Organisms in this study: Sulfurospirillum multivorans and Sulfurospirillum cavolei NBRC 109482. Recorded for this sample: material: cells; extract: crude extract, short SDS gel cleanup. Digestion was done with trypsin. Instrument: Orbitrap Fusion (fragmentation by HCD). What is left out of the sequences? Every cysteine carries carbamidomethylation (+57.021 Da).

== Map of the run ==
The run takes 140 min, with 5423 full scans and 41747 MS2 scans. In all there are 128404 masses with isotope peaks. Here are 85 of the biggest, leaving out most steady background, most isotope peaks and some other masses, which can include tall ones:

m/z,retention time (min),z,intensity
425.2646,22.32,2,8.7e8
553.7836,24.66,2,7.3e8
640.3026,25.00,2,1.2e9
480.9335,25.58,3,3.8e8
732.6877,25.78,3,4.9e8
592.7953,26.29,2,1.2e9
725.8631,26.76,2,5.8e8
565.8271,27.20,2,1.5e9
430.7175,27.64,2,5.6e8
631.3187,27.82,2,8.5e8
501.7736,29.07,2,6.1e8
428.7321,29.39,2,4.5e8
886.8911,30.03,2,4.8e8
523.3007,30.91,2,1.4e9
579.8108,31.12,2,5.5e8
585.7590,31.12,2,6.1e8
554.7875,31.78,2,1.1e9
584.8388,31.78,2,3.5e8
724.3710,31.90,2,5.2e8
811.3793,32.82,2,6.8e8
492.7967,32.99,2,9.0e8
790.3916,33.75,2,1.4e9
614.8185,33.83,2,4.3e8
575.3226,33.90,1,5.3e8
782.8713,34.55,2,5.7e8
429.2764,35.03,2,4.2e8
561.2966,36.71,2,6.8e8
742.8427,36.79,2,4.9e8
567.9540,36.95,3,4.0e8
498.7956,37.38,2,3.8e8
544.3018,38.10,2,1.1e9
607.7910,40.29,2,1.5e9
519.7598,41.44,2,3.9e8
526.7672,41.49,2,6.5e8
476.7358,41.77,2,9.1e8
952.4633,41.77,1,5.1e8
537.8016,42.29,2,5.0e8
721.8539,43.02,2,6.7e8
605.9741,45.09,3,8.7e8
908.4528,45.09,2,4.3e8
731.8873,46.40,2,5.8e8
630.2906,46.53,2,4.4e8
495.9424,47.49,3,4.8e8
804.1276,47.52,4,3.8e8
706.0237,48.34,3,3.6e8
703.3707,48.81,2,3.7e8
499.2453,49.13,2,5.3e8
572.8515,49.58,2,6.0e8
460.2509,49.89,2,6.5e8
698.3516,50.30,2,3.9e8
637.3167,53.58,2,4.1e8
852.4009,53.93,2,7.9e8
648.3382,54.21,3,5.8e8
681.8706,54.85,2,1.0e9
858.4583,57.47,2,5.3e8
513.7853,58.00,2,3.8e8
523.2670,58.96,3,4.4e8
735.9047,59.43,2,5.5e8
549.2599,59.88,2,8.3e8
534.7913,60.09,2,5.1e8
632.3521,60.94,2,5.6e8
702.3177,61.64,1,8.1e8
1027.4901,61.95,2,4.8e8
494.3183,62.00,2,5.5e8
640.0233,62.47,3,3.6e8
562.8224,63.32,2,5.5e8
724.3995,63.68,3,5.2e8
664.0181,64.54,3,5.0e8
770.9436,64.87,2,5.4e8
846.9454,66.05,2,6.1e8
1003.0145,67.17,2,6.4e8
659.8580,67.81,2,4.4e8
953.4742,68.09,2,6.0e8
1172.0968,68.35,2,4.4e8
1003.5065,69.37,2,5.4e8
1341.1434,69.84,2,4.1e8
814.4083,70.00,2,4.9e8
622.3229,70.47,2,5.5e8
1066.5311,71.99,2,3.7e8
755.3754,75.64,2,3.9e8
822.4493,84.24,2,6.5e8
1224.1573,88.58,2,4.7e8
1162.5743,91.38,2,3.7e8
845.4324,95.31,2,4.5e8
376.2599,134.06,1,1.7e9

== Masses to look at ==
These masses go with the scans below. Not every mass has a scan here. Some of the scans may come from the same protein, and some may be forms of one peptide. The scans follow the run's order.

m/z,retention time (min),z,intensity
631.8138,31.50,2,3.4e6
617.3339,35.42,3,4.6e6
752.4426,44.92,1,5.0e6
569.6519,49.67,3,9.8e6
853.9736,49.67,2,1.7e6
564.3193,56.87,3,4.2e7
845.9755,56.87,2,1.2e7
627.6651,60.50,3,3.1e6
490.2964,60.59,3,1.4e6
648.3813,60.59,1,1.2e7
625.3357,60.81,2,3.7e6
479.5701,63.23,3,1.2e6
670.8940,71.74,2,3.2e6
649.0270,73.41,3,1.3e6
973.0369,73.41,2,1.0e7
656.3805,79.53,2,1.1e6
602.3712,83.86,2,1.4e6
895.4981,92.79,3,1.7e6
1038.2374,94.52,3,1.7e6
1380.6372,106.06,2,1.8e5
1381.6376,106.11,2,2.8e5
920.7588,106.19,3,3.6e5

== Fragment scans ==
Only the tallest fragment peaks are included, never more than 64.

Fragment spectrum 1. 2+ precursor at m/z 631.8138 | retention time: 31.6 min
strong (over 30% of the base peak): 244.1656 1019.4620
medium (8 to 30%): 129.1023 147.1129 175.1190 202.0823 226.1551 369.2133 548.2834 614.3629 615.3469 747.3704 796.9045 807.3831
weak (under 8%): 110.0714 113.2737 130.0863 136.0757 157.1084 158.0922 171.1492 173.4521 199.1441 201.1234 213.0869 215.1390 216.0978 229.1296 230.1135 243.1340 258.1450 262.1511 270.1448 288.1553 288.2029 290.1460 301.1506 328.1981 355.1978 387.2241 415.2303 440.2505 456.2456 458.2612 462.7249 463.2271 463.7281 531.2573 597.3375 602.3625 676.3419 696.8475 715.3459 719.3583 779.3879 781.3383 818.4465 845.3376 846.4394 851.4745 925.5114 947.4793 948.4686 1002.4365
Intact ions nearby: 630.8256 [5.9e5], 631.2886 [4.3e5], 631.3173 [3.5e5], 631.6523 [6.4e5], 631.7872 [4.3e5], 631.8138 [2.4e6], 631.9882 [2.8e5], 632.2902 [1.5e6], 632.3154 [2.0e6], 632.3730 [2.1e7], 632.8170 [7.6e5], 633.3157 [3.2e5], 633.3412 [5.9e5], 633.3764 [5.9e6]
Peptide call: RLYDQMPDPK (confidence 0.99)
Protein: NADH-quinone oxidoreductase subunit B (nuoB, A0AA86DX13)
Peak labels:
y1	147.1129
y2	244.1656
y4	456.2456
y6	715.3459
b4	548.2834
b5	676.3419
b6	807.3831
b8	1019.4620
y1-H2O	129.1023
y1-NH3	130.0863
y2-H2O	226.1551
b4-NH3	531.2573
b8-NH3	1002.4365
a6	779.3879
internal-PD	213.0869
immonium Y	136.0757

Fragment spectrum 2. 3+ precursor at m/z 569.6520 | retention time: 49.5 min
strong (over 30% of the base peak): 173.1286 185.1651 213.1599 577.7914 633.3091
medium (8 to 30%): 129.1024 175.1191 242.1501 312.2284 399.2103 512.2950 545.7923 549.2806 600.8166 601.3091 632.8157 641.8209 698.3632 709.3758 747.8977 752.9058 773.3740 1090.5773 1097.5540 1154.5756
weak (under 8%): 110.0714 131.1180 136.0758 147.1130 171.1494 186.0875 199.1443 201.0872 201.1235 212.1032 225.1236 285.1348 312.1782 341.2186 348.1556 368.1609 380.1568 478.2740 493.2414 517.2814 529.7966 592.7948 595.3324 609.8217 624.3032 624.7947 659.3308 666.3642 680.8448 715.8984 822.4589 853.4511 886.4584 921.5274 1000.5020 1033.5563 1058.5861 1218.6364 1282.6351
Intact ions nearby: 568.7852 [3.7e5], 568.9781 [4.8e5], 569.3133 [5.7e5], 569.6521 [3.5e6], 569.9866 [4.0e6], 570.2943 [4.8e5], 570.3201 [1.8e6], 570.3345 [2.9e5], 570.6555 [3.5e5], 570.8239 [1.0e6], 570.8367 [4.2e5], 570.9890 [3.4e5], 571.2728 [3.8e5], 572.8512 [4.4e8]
Peptide call: IVVIQGPNLNM(ox)LSHR (confidence 0.99)
Protein: 3-dehydroquinate dehydratase (aroQ, A0AA86AKQ7)
Peak labels:
y1	175.1191
y2	312.1782
y3	399.2103
y4	512.2950
y5	659.3308
y6	773.3740
y7	886.4584
y8	1000.5020
y9	1097.5540
y9^2	549.2806
y10	1154.5756
y10^2	577.7914
y11	1282.6351
y11^2	641.8209
y12^2	698.3632
y13^2	747.8977
b2	213.1599
b3	312.2284
y5-CH4SO	595.3324
y6-CH4SO	709.3758
y7-CH4SO	822.4589
y9-CH4SO	1033.5563
y9-CH4SO^2	517.2814
y10-CH4SO	1090.5773
y10-CH4SO^2	545.7923
y11-CH4SO	1218.6364
y11-CH4SO^2	609.8217
y11-H2O^2	632.8157
y11-NH3^2	633.3091
y12-CH4SO^2	666.3642
y13-CH4SO^2	715.8984
a2	185.1651
internal-VV-CO	171.1494
internal-LS-CO	173.1286
internal-QG	186.0875
internal-VV	199.1443
internal-LS	201.1235
internal-PN	212.1032
internal-IQ	242.1501
internal-VIQ	341.2186
immonium H	110.0714

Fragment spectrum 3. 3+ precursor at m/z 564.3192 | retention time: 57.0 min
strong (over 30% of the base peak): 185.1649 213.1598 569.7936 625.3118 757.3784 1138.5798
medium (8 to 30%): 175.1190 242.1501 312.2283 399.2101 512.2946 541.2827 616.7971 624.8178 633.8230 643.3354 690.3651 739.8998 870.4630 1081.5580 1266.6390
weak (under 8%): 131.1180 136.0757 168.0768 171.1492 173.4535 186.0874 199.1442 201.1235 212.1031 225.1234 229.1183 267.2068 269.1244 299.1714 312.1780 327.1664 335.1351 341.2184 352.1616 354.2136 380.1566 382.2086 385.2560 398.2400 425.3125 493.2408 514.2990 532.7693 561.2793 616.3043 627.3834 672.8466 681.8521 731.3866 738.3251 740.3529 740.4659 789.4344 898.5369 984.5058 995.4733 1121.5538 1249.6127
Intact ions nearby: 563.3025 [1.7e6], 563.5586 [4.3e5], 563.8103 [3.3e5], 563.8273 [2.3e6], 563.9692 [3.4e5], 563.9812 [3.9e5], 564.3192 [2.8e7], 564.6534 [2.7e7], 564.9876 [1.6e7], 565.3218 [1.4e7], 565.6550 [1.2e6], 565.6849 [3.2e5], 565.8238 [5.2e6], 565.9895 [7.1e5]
Relative to scan 2, this peptide measures about 16.00 Da lighter. Recurring here: that scan's b2, b3, y1, y2, y3 and y4. Shifted by that mass: that scan's y5 to 643.3354, y6 to 757.3784, y7 to 870.4630, y8 to 984.5058, y9 to 1081.5580.
Peptide call: IVVIQGPNLNMLSHR (confidence 0.99)
Protein: 3-dehydroquinate dehydratase (aroQ, A0AA86AKQ7)
Peak labels:
y1	175.1190
y2	312.1780
y3	399.2101
y4	512.2946
y5	643.3354
y6	757.3784
y7	870.4630
y8	984.5058
y9	1081.5580
y9^2	541.2827
y10	1138.5798
y10^2	569.7936
y11	1266.6390
y11^2	633.8230
y12^2	690.3651
y13^2	739.8998
y14^2	789.4344
b2	213.1598
b3	312.2283
b4	425.3125
y6-NH3	740.3529
y9-NH3^2	532.7693
y10-NH3	1121.5538
y10-NH3^2	561.2793
y11-NH3	1249.6127
y11-H2O^2	624.8178
y12-NH3^2	681.8521
y13-NH3^2	731.3866
a2	185.1649
internal-VV-CO	171.1492
internal-QG	186.0874
internal-VV	199.1442
internal-LS	201.1235
internal-PN	212.1031
internal-IQ	242.1501
internal-GPN	269.1244
internal-IQG	299.1714
internal-VIQ	341.2184
internal-GPNL	382.2086
internal-VIQG	398.2400

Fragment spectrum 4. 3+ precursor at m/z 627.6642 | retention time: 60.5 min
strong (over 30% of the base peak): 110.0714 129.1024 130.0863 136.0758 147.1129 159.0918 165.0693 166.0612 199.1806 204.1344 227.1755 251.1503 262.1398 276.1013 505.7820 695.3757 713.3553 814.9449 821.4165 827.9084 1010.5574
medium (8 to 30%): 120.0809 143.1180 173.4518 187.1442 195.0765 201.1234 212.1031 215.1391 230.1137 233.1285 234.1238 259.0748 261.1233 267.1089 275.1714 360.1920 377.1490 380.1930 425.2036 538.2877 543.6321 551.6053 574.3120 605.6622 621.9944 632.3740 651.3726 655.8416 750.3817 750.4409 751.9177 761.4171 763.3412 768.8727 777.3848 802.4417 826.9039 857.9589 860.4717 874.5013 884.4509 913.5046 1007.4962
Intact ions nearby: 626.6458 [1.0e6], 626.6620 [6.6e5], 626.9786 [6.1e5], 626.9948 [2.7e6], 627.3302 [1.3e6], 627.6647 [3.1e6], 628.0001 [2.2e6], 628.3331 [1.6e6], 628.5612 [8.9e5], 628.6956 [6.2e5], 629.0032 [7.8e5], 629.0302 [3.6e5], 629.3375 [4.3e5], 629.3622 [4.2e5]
Peptide call: LLTQDFVEDRFEIAGK (confidence 0.99)
Protein: tRNA (Uracil-5-)-methyltransferase (trmA, A0AA86DZJ6)
Peak labels:
y1	147.1129
y2	204.1344
y3	275.1714
y11^2	655.8416
y12^2	713.3553
y13^2	777.3848
y14^2	827.9084
y15^2	884.4509
b2	227.1755
y1-H2O	129.1024
y1-NH3	130.0863
y13-NH3^2	768.8727
a2	199.1806
p-NH3^3	621.9944
immonium F	120.0809

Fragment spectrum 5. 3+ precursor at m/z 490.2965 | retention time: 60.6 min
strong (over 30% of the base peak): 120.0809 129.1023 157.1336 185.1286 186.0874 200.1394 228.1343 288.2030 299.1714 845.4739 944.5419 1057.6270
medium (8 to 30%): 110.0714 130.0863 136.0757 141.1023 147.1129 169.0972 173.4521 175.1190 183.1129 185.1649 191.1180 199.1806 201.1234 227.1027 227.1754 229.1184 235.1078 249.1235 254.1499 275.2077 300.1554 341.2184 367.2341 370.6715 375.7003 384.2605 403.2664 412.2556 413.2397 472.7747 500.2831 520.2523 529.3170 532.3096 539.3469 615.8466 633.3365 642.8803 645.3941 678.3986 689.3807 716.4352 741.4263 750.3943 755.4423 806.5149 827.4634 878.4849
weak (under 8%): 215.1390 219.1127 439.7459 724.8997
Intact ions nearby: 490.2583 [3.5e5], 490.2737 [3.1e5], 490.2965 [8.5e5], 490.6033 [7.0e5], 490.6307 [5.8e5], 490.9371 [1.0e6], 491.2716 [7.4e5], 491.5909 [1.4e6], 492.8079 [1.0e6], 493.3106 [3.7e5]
Peptide call: LANLIVEALEQKK (confidence 0.99)
Protein: Two component response regulator (SMUL_1683, A0AA86DZL9)
Peak labels:
y1	147.1129
y2	275.2077
y3	403.2664
y4	532.3096
y5	645.3941
y6	716.4352
y7	845.4739
y8	944.5419
y8^2	472.7747
y9	1057.6270
y9^2	529.3170
y11^2	642.8803
y12^2	678.3986
b2	185.1286
b3	299.1714
b4	412.2556
y1-H2O	129.1023
y1-NH3	130.0863
y7-H2O	827.4634
a2	157.1336
a4	384.2605
internal-VEA	300.1554
internal-NLI	341.2184
internal-IVEA	413.2397

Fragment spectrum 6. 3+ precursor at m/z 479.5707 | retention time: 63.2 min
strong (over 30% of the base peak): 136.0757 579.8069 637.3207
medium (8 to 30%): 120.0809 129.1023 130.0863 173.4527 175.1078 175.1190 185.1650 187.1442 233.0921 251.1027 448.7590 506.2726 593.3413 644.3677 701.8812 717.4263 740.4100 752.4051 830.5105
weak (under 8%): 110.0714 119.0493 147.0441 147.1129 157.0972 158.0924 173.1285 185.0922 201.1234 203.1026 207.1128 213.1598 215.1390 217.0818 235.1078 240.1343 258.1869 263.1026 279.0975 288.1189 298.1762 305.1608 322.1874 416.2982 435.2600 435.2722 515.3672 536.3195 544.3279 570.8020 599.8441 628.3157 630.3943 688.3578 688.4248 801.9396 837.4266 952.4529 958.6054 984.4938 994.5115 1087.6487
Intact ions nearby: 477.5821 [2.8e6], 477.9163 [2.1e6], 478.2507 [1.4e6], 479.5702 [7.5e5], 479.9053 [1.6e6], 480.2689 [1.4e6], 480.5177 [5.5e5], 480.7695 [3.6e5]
Peptide call: YDFDRFGTIFR (confidence 0.99)
Protein: NADH-quinone oxidoreductase subunit B (nuoB, A0AA86DX13)
Peak labels:
y1	175.1190
y2	322.1874
y3	435.2722
y4	536.3195
y5	593.3413
y6	740.4100
y7^2	448.7590
y8^2	506.2726
y9^2	579.8069
y10^2	637.3207
b2	279.0975
y1-NH3	158.0924
y2-NH3	305.1608
y8-NH3	994.5115
y9-H2O^2	570.8020
y10-H2O^2	628.3157
a2	251.1027
internal-TI-CO	187.1442
internal-TI	215.1390
internal-DF-CO	235.1078
internal-DF	263.1026
immonium F	120.0809
immonium Y	136.0757

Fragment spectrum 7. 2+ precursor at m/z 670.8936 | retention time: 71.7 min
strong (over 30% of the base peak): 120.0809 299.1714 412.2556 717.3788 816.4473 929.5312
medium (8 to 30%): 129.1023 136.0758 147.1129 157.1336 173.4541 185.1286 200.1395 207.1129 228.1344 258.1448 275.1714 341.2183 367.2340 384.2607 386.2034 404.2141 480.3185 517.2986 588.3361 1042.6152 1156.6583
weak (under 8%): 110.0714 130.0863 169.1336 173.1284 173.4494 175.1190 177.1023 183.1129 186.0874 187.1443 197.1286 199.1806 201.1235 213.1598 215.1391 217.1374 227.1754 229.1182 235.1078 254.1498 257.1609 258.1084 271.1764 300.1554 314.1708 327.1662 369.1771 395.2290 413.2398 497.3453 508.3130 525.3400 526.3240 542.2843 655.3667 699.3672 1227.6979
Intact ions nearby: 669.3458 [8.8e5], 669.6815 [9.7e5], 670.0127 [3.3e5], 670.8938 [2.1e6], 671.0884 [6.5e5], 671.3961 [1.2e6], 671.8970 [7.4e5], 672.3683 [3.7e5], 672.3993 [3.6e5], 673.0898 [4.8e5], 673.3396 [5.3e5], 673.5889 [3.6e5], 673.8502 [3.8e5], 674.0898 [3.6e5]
Compared with scan 5, this peptide measures about 128.10 Da lighter. The peaks in common include scan 5's b2, b3, b4 and y1. Moved by the same mass: scan 5's y3 to 275.1714 (y2 here), y4 to 404.2141 (y3 here), y5 to 517.2986 (y4 here), y6 to 588.3361 (y5 here), y7 to 717.3788 (y6 here).
Peptide call: LANLIVEALEQK (confidence 0.99)
Protein: Two component response regulator (SMUL_1683, A0AA86DZL9)
Peak labels:
y1	147.1129
y2	275.1714
y3	404.2141
y4	517.2986
y5	588.3361
y6	717.3788
y7	816.4473
y8	929.5312
y9	1042.6152
y10	1156.6583
y11	1227.6979
b2	185.1286
b3	299.1714
b4	412.2556
b5	525.3400
y1-H2O	129.1023
y1-NH3	130.0863
y2-H2O	257.1609
y2-NH3	258.1448
y3-H2O	386.2034
y6-H2O	699.3672
b4-NH3	395.2290
b5-NH3	508.3130
a2	157.1336
a3	271.1764
a4	384.2607
a5	497.3453
internal-AN	186.0874
internal-LI-CO	199.1806
internal-NL-CO	200.1395
internal-VE-CO	201.1235
internal-IV	213.1598
internal-LI	227.1754
internal-NL	228.1344
internal-VE	229.1182
internal-EQ	258.1084
internal-VEA	300.1554
internal-EAL	314.1708
internal-NLI	341.2183
internal-IVEA	413.2398

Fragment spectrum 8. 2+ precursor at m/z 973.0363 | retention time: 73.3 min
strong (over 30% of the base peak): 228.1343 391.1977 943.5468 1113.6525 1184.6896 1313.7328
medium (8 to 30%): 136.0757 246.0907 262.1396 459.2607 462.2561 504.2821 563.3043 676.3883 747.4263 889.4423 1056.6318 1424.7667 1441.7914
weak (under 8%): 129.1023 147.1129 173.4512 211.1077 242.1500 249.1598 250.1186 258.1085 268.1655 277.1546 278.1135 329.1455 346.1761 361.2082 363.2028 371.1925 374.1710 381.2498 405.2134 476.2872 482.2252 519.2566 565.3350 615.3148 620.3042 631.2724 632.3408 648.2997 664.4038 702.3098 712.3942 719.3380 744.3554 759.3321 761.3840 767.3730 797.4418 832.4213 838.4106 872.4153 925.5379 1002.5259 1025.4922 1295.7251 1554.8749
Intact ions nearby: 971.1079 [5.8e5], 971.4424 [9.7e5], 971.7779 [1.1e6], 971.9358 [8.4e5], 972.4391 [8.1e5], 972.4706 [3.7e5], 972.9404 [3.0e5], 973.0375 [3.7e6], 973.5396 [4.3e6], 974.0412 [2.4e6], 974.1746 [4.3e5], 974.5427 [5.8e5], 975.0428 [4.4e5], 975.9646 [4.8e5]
Peptide call: INYLQEAGLPVALTTVDK (confidence 0.99)
Protein: NADH-quinone oxidoreductase subunit B (nuoB, A0AA86DX13)
Peak labels:
y1	147.1129
y2	262.1396
y3	361.2082
y4	462.2561
y5	563.3043
y6	676.3883
y7	747.4263
y9	943.5468
y10	1056.6318
y11	1113.6525
y12	1184.6896
y13	1313.7328
y14	1441.7914
y15	1554.8749
b2	228.1343
b3	391.1977
b4	504.2821
b5	632.3408
b6	761.3840
b7	832.4213
b8	889.4423
b9	1002.5259
y1-H2O	129.1023
y9-H2O	925.5379
y13-H2O	1295.7251
y14-NH3	1424.7667
y14-H2O^2	712.3942
b2-NH3	211.1077
b3-NH3	374.1710
b5-NH3	615.3148
b6-NH3	744.3554
b8-NH3	872.4153
a3	363.2028
a4	476.2872
internal-LQ	242.1500
internal-YL-CO	249.1598
internal-NY-CO	250.1186
internal-QE	258.1085
internal-GLP	268.1655
internal-YL	277.1546
internal-NY	278.1135
internal-QEA	329.1455
internal-LQE	371.1925
internal-LPVA	381.2498
internal-YLQ	405.2134
internal-NYLQ	519.2566
immonium Y	136.0757

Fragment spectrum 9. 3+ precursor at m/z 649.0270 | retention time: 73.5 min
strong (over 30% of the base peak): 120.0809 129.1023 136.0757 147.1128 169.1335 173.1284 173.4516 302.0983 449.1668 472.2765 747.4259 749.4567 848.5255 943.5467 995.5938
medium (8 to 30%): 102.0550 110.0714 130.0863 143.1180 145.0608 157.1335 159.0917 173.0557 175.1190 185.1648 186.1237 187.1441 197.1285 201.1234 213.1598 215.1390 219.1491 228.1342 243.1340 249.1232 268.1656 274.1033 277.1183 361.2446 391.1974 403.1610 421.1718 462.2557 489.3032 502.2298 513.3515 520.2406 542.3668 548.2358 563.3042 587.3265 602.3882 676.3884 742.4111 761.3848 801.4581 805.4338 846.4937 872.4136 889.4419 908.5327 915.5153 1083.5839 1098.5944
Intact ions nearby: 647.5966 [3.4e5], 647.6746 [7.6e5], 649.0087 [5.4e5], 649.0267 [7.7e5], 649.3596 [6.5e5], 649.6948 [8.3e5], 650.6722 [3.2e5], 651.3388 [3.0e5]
Same neutral mass as scan 8, in a different charge state and at about the same time. The peaks in common include scan 8's b6, b8, y1, y4, y5, y6, y7 and y9.
Peptide call: INYLQEAGLPVALTTVDK (confidence 0.99)
Protein: NADH-quinone oxidoreductase subunit B (nuoB, A0AA86DX13)
Peak labels:
y1	147.1128
y4	462.2557
y5	563.3042
y6	676.3884
y7	747.4259
y8	846.4937
y9	943.5467
y9^2	472.2765
b2	228.1342
b3	391.1974
b6	761.3848
b8	889.4419
y1-H2O	129.1023
y1-NH3	130.0863
b8-NH3	872.4136
internal-GLP	268.1656
immonium E	102.0550
immonium Y	136.0757

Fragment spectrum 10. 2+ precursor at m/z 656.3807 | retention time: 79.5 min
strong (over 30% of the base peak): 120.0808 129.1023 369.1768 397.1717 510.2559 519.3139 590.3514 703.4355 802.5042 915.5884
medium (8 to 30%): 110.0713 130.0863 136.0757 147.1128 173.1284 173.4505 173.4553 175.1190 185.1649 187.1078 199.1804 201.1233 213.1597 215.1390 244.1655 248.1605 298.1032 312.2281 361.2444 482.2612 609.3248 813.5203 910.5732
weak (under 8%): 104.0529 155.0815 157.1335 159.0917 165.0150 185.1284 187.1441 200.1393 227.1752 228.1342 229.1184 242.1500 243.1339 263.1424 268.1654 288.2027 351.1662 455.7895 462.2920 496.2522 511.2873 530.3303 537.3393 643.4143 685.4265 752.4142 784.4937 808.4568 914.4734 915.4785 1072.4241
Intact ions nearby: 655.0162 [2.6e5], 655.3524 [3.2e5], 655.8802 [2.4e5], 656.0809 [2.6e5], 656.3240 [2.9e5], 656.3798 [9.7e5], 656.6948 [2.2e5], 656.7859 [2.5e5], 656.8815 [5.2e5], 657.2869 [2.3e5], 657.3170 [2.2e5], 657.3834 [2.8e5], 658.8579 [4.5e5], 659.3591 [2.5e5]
Peptide call: (pyro)-QADVIVIAGTLTK (confidence 0.99)
Protein: NADH-quinone oxidoreductase subunit B (nuoB, A0AA86DX13)
Peak labels:
y1	147.1128
y2	248.1605
y3	361.2444
y4	462.2920
y5	519.3139
y6	590.3514
y7	703.4355
y8	802.5042
y9	915.5884
b3	298.1032
b4	397.1717
b5	510.2559
b6	609.3248
y1-H2O	129.1023
y1-NH3	130.0863
y7-H2O	685.4265
y8-H2O	784.4937
a2	155.0815
a4	369.1768
a5	482.2612
internal-IA-CO	157.1335
internal-IA	185.1284
internal-VI-CO	185.1649
internal-TL-CO	187.1441
internal-VI	213.1597
internal-TL	215.1390
internal-IAG	242.1500
internal-VIV	312.2281

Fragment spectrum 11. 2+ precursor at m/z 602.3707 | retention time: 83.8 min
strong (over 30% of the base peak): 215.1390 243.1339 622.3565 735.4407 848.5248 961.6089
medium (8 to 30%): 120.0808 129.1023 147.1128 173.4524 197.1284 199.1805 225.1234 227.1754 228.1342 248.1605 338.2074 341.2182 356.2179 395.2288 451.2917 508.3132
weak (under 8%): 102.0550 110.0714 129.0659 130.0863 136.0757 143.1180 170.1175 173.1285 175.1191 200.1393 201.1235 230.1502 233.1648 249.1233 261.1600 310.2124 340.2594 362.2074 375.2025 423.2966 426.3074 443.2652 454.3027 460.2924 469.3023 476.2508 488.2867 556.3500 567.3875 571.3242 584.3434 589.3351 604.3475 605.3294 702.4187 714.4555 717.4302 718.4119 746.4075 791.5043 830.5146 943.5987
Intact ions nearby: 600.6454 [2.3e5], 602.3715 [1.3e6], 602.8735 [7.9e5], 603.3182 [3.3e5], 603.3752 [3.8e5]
Peptide call: EILLLNLFTK (confidence 0.99)
Protein: Two component response regulator (SMUL_1683, A0AA86DZL9)
Peak labels:
y1	147.1128
y2	248.1605
y3	395.2288
y4	508.3132
y5	622.3565
y6	735.4407
y7	848.5248
y8	961.6089
b2	243.1339
b3	356.2179
b4	469.3023
y1-H2O	129.1023
y1-NH3	130.0863
y2-H2O	230.1502
y5-H2O	604.3475
y5-NH3	605.3294
y6-H2O	717.4302
y6-NH3	718.4119
y7-H2O	830.5146
y8-H2O	943.5987
b2-H2O	225.1234
b3-H2O	338.2074
b4-H2O	451.2917
b7-H2O	791.5043
a1	102.0550
a2	215.1390
internal-IL-CO	199.1805
internal-LN-CO	200.1393
internal-IL	227.1754
internal-LN	228.1342
internal-LF-CO	233.1648
internal-FT	249.1233
internal-LF	261.1600
internal-ILL	340.2594
internal-LLN	341.2182
internal-LFT	362.2074
internal-NLF	375.2025
internal-LLLN	454.3027
internal-NLFT	476.2508
internal-LNLF	488.2867
immonium F	120.0808

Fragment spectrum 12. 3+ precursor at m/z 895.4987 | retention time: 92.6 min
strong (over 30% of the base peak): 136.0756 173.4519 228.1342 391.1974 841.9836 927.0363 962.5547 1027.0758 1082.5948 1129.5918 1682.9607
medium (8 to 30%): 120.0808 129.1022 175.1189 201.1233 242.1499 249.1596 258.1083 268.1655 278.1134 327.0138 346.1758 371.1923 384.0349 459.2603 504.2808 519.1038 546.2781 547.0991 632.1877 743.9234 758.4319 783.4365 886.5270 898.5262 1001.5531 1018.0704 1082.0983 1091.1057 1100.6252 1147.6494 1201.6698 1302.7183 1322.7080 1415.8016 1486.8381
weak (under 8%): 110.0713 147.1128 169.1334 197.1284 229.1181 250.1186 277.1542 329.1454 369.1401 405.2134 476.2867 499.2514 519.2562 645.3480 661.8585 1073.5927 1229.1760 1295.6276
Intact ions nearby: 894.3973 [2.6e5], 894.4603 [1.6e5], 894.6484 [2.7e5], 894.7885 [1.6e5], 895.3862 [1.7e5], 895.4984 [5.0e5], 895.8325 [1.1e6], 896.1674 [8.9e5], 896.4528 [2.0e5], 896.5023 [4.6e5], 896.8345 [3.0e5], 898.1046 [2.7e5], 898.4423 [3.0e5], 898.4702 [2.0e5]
Against scan 9, this peptide measures about 739.42 Da heavier. Recurring here: scan 9's b2 and b3. Moved by the same mass: that scan's y1 to 886.5270 (y7 here), y4 to 1201.6698 (y10 here), y5 to 1302.7183 (y11 here), y6 to 1415.8016 (y12 here), y7 to 1486.8381 (y13 here).
Peptide call: INYLQEAGLPVALTTVDKLVQWGR (confidence 0.99)
Protein: NADH-quinone oxidoreductase subunit B (nuoB, A0AA86DX13)
Peak labels:
y1	175.1189
y4	546.2781
y5	645.3480
y6	758.4319
y7	886.5270
y8	1001.5531
y9	1100.6252
y10	1201.6698
y11	1302.7183
y12	1415.8016
y13	1486.8381
y13^2	743.9234
y15	1682.9607
y15^2	841.9836
y16^2	898.5262
y17^2	927.0363
y18^2	962.5547
y19^2	1027.0758
y20^2	1091.1057
y21^2	1147.6494
y22^2	1229.1760
b2	228.1342
b3	391.1974
b4	504.2808
y19-H2O^2	1018.0704
y20-H2O^2	1082.0983
a4	476.2867
internal-PV-CO	169.1334
internal-PV	197.1284
internal-TV	201.1233
internal-LQ	242.1499
internal-YL-CO	249.1596
internal-NY-CO	250.1186
internal-QE	258.1083
internal-GLP	268.1655
internal-YL	277.1542
internal-NY	278.1134
internal-QEA	329.1454
internal-LQE	371.1923
internal-YLQ	405.2134
internal-NYLQ	519.2562
immonium Y	136.0756

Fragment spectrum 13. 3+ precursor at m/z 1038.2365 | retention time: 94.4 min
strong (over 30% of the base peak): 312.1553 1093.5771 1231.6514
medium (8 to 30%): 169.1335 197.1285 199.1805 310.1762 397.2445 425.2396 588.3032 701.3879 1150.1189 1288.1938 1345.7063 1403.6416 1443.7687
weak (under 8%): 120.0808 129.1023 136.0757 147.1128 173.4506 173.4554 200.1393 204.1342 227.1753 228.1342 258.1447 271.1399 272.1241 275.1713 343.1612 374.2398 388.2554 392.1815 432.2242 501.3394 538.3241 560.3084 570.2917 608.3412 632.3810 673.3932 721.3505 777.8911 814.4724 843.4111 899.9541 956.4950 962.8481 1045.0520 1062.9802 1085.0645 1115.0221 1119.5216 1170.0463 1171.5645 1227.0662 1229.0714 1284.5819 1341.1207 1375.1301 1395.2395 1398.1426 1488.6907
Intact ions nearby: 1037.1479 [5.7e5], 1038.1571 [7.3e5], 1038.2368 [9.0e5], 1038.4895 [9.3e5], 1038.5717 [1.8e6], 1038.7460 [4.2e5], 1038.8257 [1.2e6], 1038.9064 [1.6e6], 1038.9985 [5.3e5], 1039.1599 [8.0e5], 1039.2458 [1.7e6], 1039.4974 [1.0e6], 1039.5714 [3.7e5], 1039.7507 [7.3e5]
Peptide call: IIPVDIYLPGCAPRPETLQYALMLLQK (confidence 0.99)
Protein: NADH-quinone oxidoreductase subunit B (nuoB, A0AA86DX13)
Peak labels:
y1	147.1128
y2	275.1713
y3	388.2554
y4	501.3394
y5	632.3810
y18^2	1045.0520
y19^2	1093.5771
y20^2	1150.1189
y21^2	1231.6514
y22^2	1288.1938
y23^2	1345.7063
y24^2	1395.2395
y25^2	1443.7687
y25^3	962.8481
b2	227.1753
b5	538.3241
b7	814.4724
y1-H2O	129.1023
y2-NH3	258.1447
y19-NH3^2	1085.0645
a2	199.1805
internal-PV-CO	169.1335
internal-PV	197.1285
internal-PVD	312.1553
internal-DIY	392.1815
internal-IPVD	425.2396
internal-PVDIY	588.3032
internal-PVDIYL	701.3879
immonium Y	136.0757

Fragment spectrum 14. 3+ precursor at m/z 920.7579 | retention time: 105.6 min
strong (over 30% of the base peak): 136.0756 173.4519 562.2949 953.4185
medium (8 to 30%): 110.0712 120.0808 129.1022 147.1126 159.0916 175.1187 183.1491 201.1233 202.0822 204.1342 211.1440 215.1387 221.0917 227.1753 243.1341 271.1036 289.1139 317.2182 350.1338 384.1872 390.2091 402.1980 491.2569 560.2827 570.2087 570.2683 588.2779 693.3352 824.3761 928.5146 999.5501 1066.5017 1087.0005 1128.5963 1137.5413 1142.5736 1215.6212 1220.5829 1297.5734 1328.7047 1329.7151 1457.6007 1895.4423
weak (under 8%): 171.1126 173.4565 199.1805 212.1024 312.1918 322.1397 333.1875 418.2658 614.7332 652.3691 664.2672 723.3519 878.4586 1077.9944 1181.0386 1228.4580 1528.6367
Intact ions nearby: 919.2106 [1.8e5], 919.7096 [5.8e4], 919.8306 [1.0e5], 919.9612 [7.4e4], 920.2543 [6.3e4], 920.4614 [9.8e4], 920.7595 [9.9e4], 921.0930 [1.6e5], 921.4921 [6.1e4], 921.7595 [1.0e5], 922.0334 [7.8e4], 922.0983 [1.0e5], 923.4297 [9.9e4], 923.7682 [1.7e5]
Peptide call: SNSLWPLTYGLACCAIEMMATGASR (confidence 0.99)
Protein: NADH-quinone oxidoreductase subunit B (nuoB, A0AA86DX13)
Peak labels:
y1	175.1187
y3	333.1875
y4	390.2091
y5	491.2569
y6	562.2949
y7	693.3352
y8	824.3761
y9	953.4185
y10	1066.5017
y11	1137.5413
y12	1297.5734
y13	1457.6007
y14	1528.6367
y20^2	1087.0005
b2	202.0822
b3	289.1139
b4	402.1980
b5	588.2779
y20-H2O^2	1077.9944
b3-H2O	271.1036
b4-H2O	384.1872
b5-H2O	570.2683
a5	560.2827
internal-GL	171.1126
internal-PL-CO	183.1491
internal-SL	201.1233
internal-PL	211.1440
internal-LT	215.1387
internal-YG	221.0917
internal-IE	243.1341
internal-PLT	312.1918
internal-TYG	322.1397
immonium Y	136.0756
immonium W	159.0916

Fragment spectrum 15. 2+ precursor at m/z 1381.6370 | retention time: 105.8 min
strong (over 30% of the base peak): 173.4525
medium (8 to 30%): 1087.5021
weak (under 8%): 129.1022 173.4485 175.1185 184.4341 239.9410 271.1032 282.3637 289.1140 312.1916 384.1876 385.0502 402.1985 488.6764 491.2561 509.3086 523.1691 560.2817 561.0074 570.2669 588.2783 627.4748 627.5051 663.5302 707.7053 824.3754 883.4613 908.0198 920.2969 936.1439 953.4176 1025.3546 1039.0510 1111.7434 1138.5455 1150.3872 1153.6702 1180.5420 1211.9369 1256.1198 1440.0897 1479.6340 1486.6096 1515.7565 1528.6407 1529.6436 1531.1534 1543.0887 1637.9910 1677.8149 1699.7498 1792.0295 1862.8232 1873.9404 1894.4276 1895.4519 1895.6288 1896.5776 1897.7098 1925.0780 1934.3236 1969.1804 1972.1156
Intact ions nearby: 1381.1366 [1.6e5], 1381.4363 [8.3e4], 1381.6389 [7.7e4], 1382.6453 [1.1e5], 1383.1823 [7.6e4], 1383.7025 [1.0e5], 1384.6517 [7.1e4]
Peptide call: SNSLWPLTYGLACCAIEMMATGASR at M+2 (confidence 0.90)
Protein: NADH-quinone oxidoreductase subunit B (nuoB, A0AA86DX13)
Peak labels:
y1	175.1185
y5	491.2561
y8	824.3754
y9	953.4176
y14	1528.6407
b3	289.1140
b4	402.1985
b5	588.2783
b3-H2O	271.1032
b4-H2O	384.1876
b5-H2O	570.2669
a5	560.2817
y14+i	1529.6436

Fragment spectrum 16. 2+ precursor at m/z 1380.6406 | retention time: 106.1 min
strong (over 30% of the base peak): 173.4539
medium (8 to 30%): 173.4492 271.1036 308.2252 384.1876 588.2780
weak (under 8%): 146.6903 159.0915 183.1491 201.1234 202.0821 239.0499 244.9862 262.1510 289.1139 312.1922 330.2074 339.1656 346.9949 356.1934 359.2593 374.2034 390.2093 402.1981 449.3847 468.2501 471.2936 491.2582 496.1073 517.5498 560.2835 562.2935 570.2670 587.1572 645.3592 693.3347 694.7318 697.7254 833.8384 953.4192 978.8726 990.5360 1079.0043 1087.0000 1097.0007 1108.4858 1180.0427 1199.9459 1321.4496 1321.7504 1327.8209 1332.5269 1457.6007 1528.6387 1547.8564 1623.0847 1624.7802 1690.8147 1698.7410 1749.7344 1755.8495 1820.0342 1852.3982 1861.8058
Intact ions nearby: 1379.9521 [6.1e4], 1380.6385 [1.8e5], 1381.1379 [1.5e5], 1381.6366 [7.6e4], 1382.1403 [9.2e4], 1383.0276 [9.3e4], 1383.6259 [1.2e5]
The same neutral mass as scan 14, in a different charge state and at about the same time. The peaks in common include scan 14's y4, y5, y6, y7, y9, y13, y14 and y20^2.
Peptide call: SNSLWPLTYGLACCAIEMMATGASR (confidence 0.99)
Protein: NADH-quinone oxidoreductase subunit B (nuoB, A0AA86DX13)
Peak labels:
y2	262.1510
y4	390.2093
y5	491.2582
y6	562.2935
y7	693.3347
y9	953.4192
y13	1457.6007
y14	1528.6387
y16	1698.7410
y17	1861.8058
y20^2	1087.0000
y21^2	1180.0427
b2	202.0821
b3	289.1139
b4	402.1981
b5	588.2780
b3-H2O	271.1036
b4-H2O	384.1876
b5-H2O	570.2670
a4	374.2034
a5	560.2835
internal-PLT	312.1922
internal-PLTYGL	645.3592
immonium W	159.0915

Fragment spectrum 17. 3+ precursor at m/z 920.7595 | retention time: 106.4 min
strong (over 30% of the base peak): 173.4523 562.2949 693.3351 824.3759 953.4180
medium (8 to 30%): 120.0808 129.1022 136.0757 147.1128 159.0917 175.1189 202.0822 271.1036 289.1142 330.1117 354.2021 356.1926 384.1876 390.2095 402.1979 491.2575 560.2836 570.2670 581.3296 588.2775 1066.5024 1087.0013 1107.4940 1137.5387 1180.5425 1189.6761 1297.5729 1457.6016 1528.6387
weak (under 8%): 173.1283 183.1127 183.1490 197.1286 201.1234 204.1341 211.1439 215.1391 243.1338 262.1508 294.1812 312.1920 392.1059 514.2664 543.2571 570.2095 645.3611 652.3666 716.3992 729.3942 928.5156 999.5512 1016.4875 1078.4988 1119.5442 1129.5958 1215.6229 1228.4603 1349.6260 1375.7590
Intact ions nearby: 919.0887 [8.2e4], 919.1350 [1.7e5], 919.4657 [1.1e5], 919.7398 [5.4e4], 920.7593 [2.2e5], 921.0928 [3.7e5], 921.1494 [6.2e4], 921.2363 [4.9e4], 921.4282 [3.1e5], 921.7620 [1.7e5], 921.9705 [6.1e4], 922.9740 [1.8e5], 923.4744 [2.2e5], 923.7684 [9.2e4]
The same precursor as scan 14. Recurring here: scan 14's y8, y9, y10, y11, y12, y13, y14 and y20^2.
Peptide call: SNSLWPLTYGLACCAIEMMATGASR (confidence 0.99)
Protein: NADH-quinone oxidoreductase subunit B (nuoB, A0AA86DX13)
Peak labels:
y1	175.1189
y2	262.1508
y4	390.2095
y5	491.2575
y6	562.2949
y7	693.3351
y8	824.3759
y9	953.4180
y10	1066.5024
y11	1137.5387
y12	1297.5729
y13	1457.6016
y14	1528.6387
y20^2	1087.0013
b2	202.0822
b3	289.1142
b4	402.1979
b5	588.2775
b10	1119.5442
b3-H2O	271.1036
b4-H2O	384.1876
b5-H2O	570.2670
a5	560.2836
internal-SL-CO	173.1283
internal-SL-H2O	183.1127
internal-PL-CO	183.1490
internal-LT-H2O	197.1286
internal-SL	201.1234
internal-PL	211.1439
internal-LT	215.1391
internal-IE	243.1338
internal-PLT-H2O	294.1812
internal-PLT	312.1920
internal-ACC	392.1059
internal-PLTYGL	645.3611
immonium Y	136.0757
immonium W	159.0917

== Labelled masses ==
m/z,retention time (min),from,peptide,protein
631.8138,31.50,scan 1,RLYDQMPDPK,nuoB
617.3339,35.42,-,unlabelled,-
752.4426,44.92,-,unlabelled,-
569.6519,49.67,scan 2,IVVIQGPNLNM(ox)LSHR,aroQ
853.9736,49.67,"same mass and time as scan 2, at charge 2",IVVIQGPNLNM(ox)LSHR,aroQ
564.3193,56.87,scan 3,IVVIQGPNLNMLSHR,aroQ
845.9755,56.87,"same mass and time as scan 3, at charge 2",IVVIQGPNLNMLSHR,aroQ
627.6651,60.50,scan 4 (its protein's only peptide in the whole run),LLTQDFVEDRFEIAGK,trmA (rests on one peptide)
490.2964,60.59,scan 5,LANLIVEALEQKK,Two component response regulator (A0AA86DZL9)
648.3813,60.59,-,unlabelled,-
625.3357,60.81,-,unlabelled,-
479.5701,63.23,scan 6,YDFDRFGTIFR,nuoB
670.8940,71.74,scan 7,LANLIVEALEQK,Two component response regulator (A0AA86DZL9)
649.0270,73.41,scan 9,INYLQEAGLPVALTTVDK,nuoB
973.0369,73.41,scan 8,INYLQEAGLPVALTTVDK,nuoB
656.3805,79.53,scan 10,(pyro)-QADVIVIAGTLTK,nuoB
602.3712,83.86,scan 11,EILLLNLFTK,Two component response regulator (A0AA86DZL9)
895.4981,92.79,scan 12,INYLQEAGLPVALTTVDKLVQWGR,nuoB
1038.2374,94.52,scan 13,IIPVDIYLPGCAPRPETLQYALMLLQK,nuoB
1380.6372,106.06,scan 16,SNSLWPLTYGLACCAIEMMATGASR,nuoB
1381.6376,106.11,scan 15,SNSLWPLTYGLACCAIEMMATGASR at M+2,nuoB
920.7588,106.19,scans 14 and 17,SNSLWPLTYGLACCAIEMMATGASR,nuoB

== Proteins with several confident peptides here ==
- Scans 1, 6, 8, 9, 10, 12, 13, 14, 15, 16 and 17: 7 peptides of NADH-quinone oxidoreductase subunit B (nuoB, A0AA86DX13). These scans cover residues 6-65, 70-82, 90-99 and 126-152 of its 169 residues.
- Scans 5, 7 and 11: 3 peptides of Two component response regulator (SMUL_1683, A0AA86DZL9). These scans cover residues 12-24 and 151-160 of its 216 residues.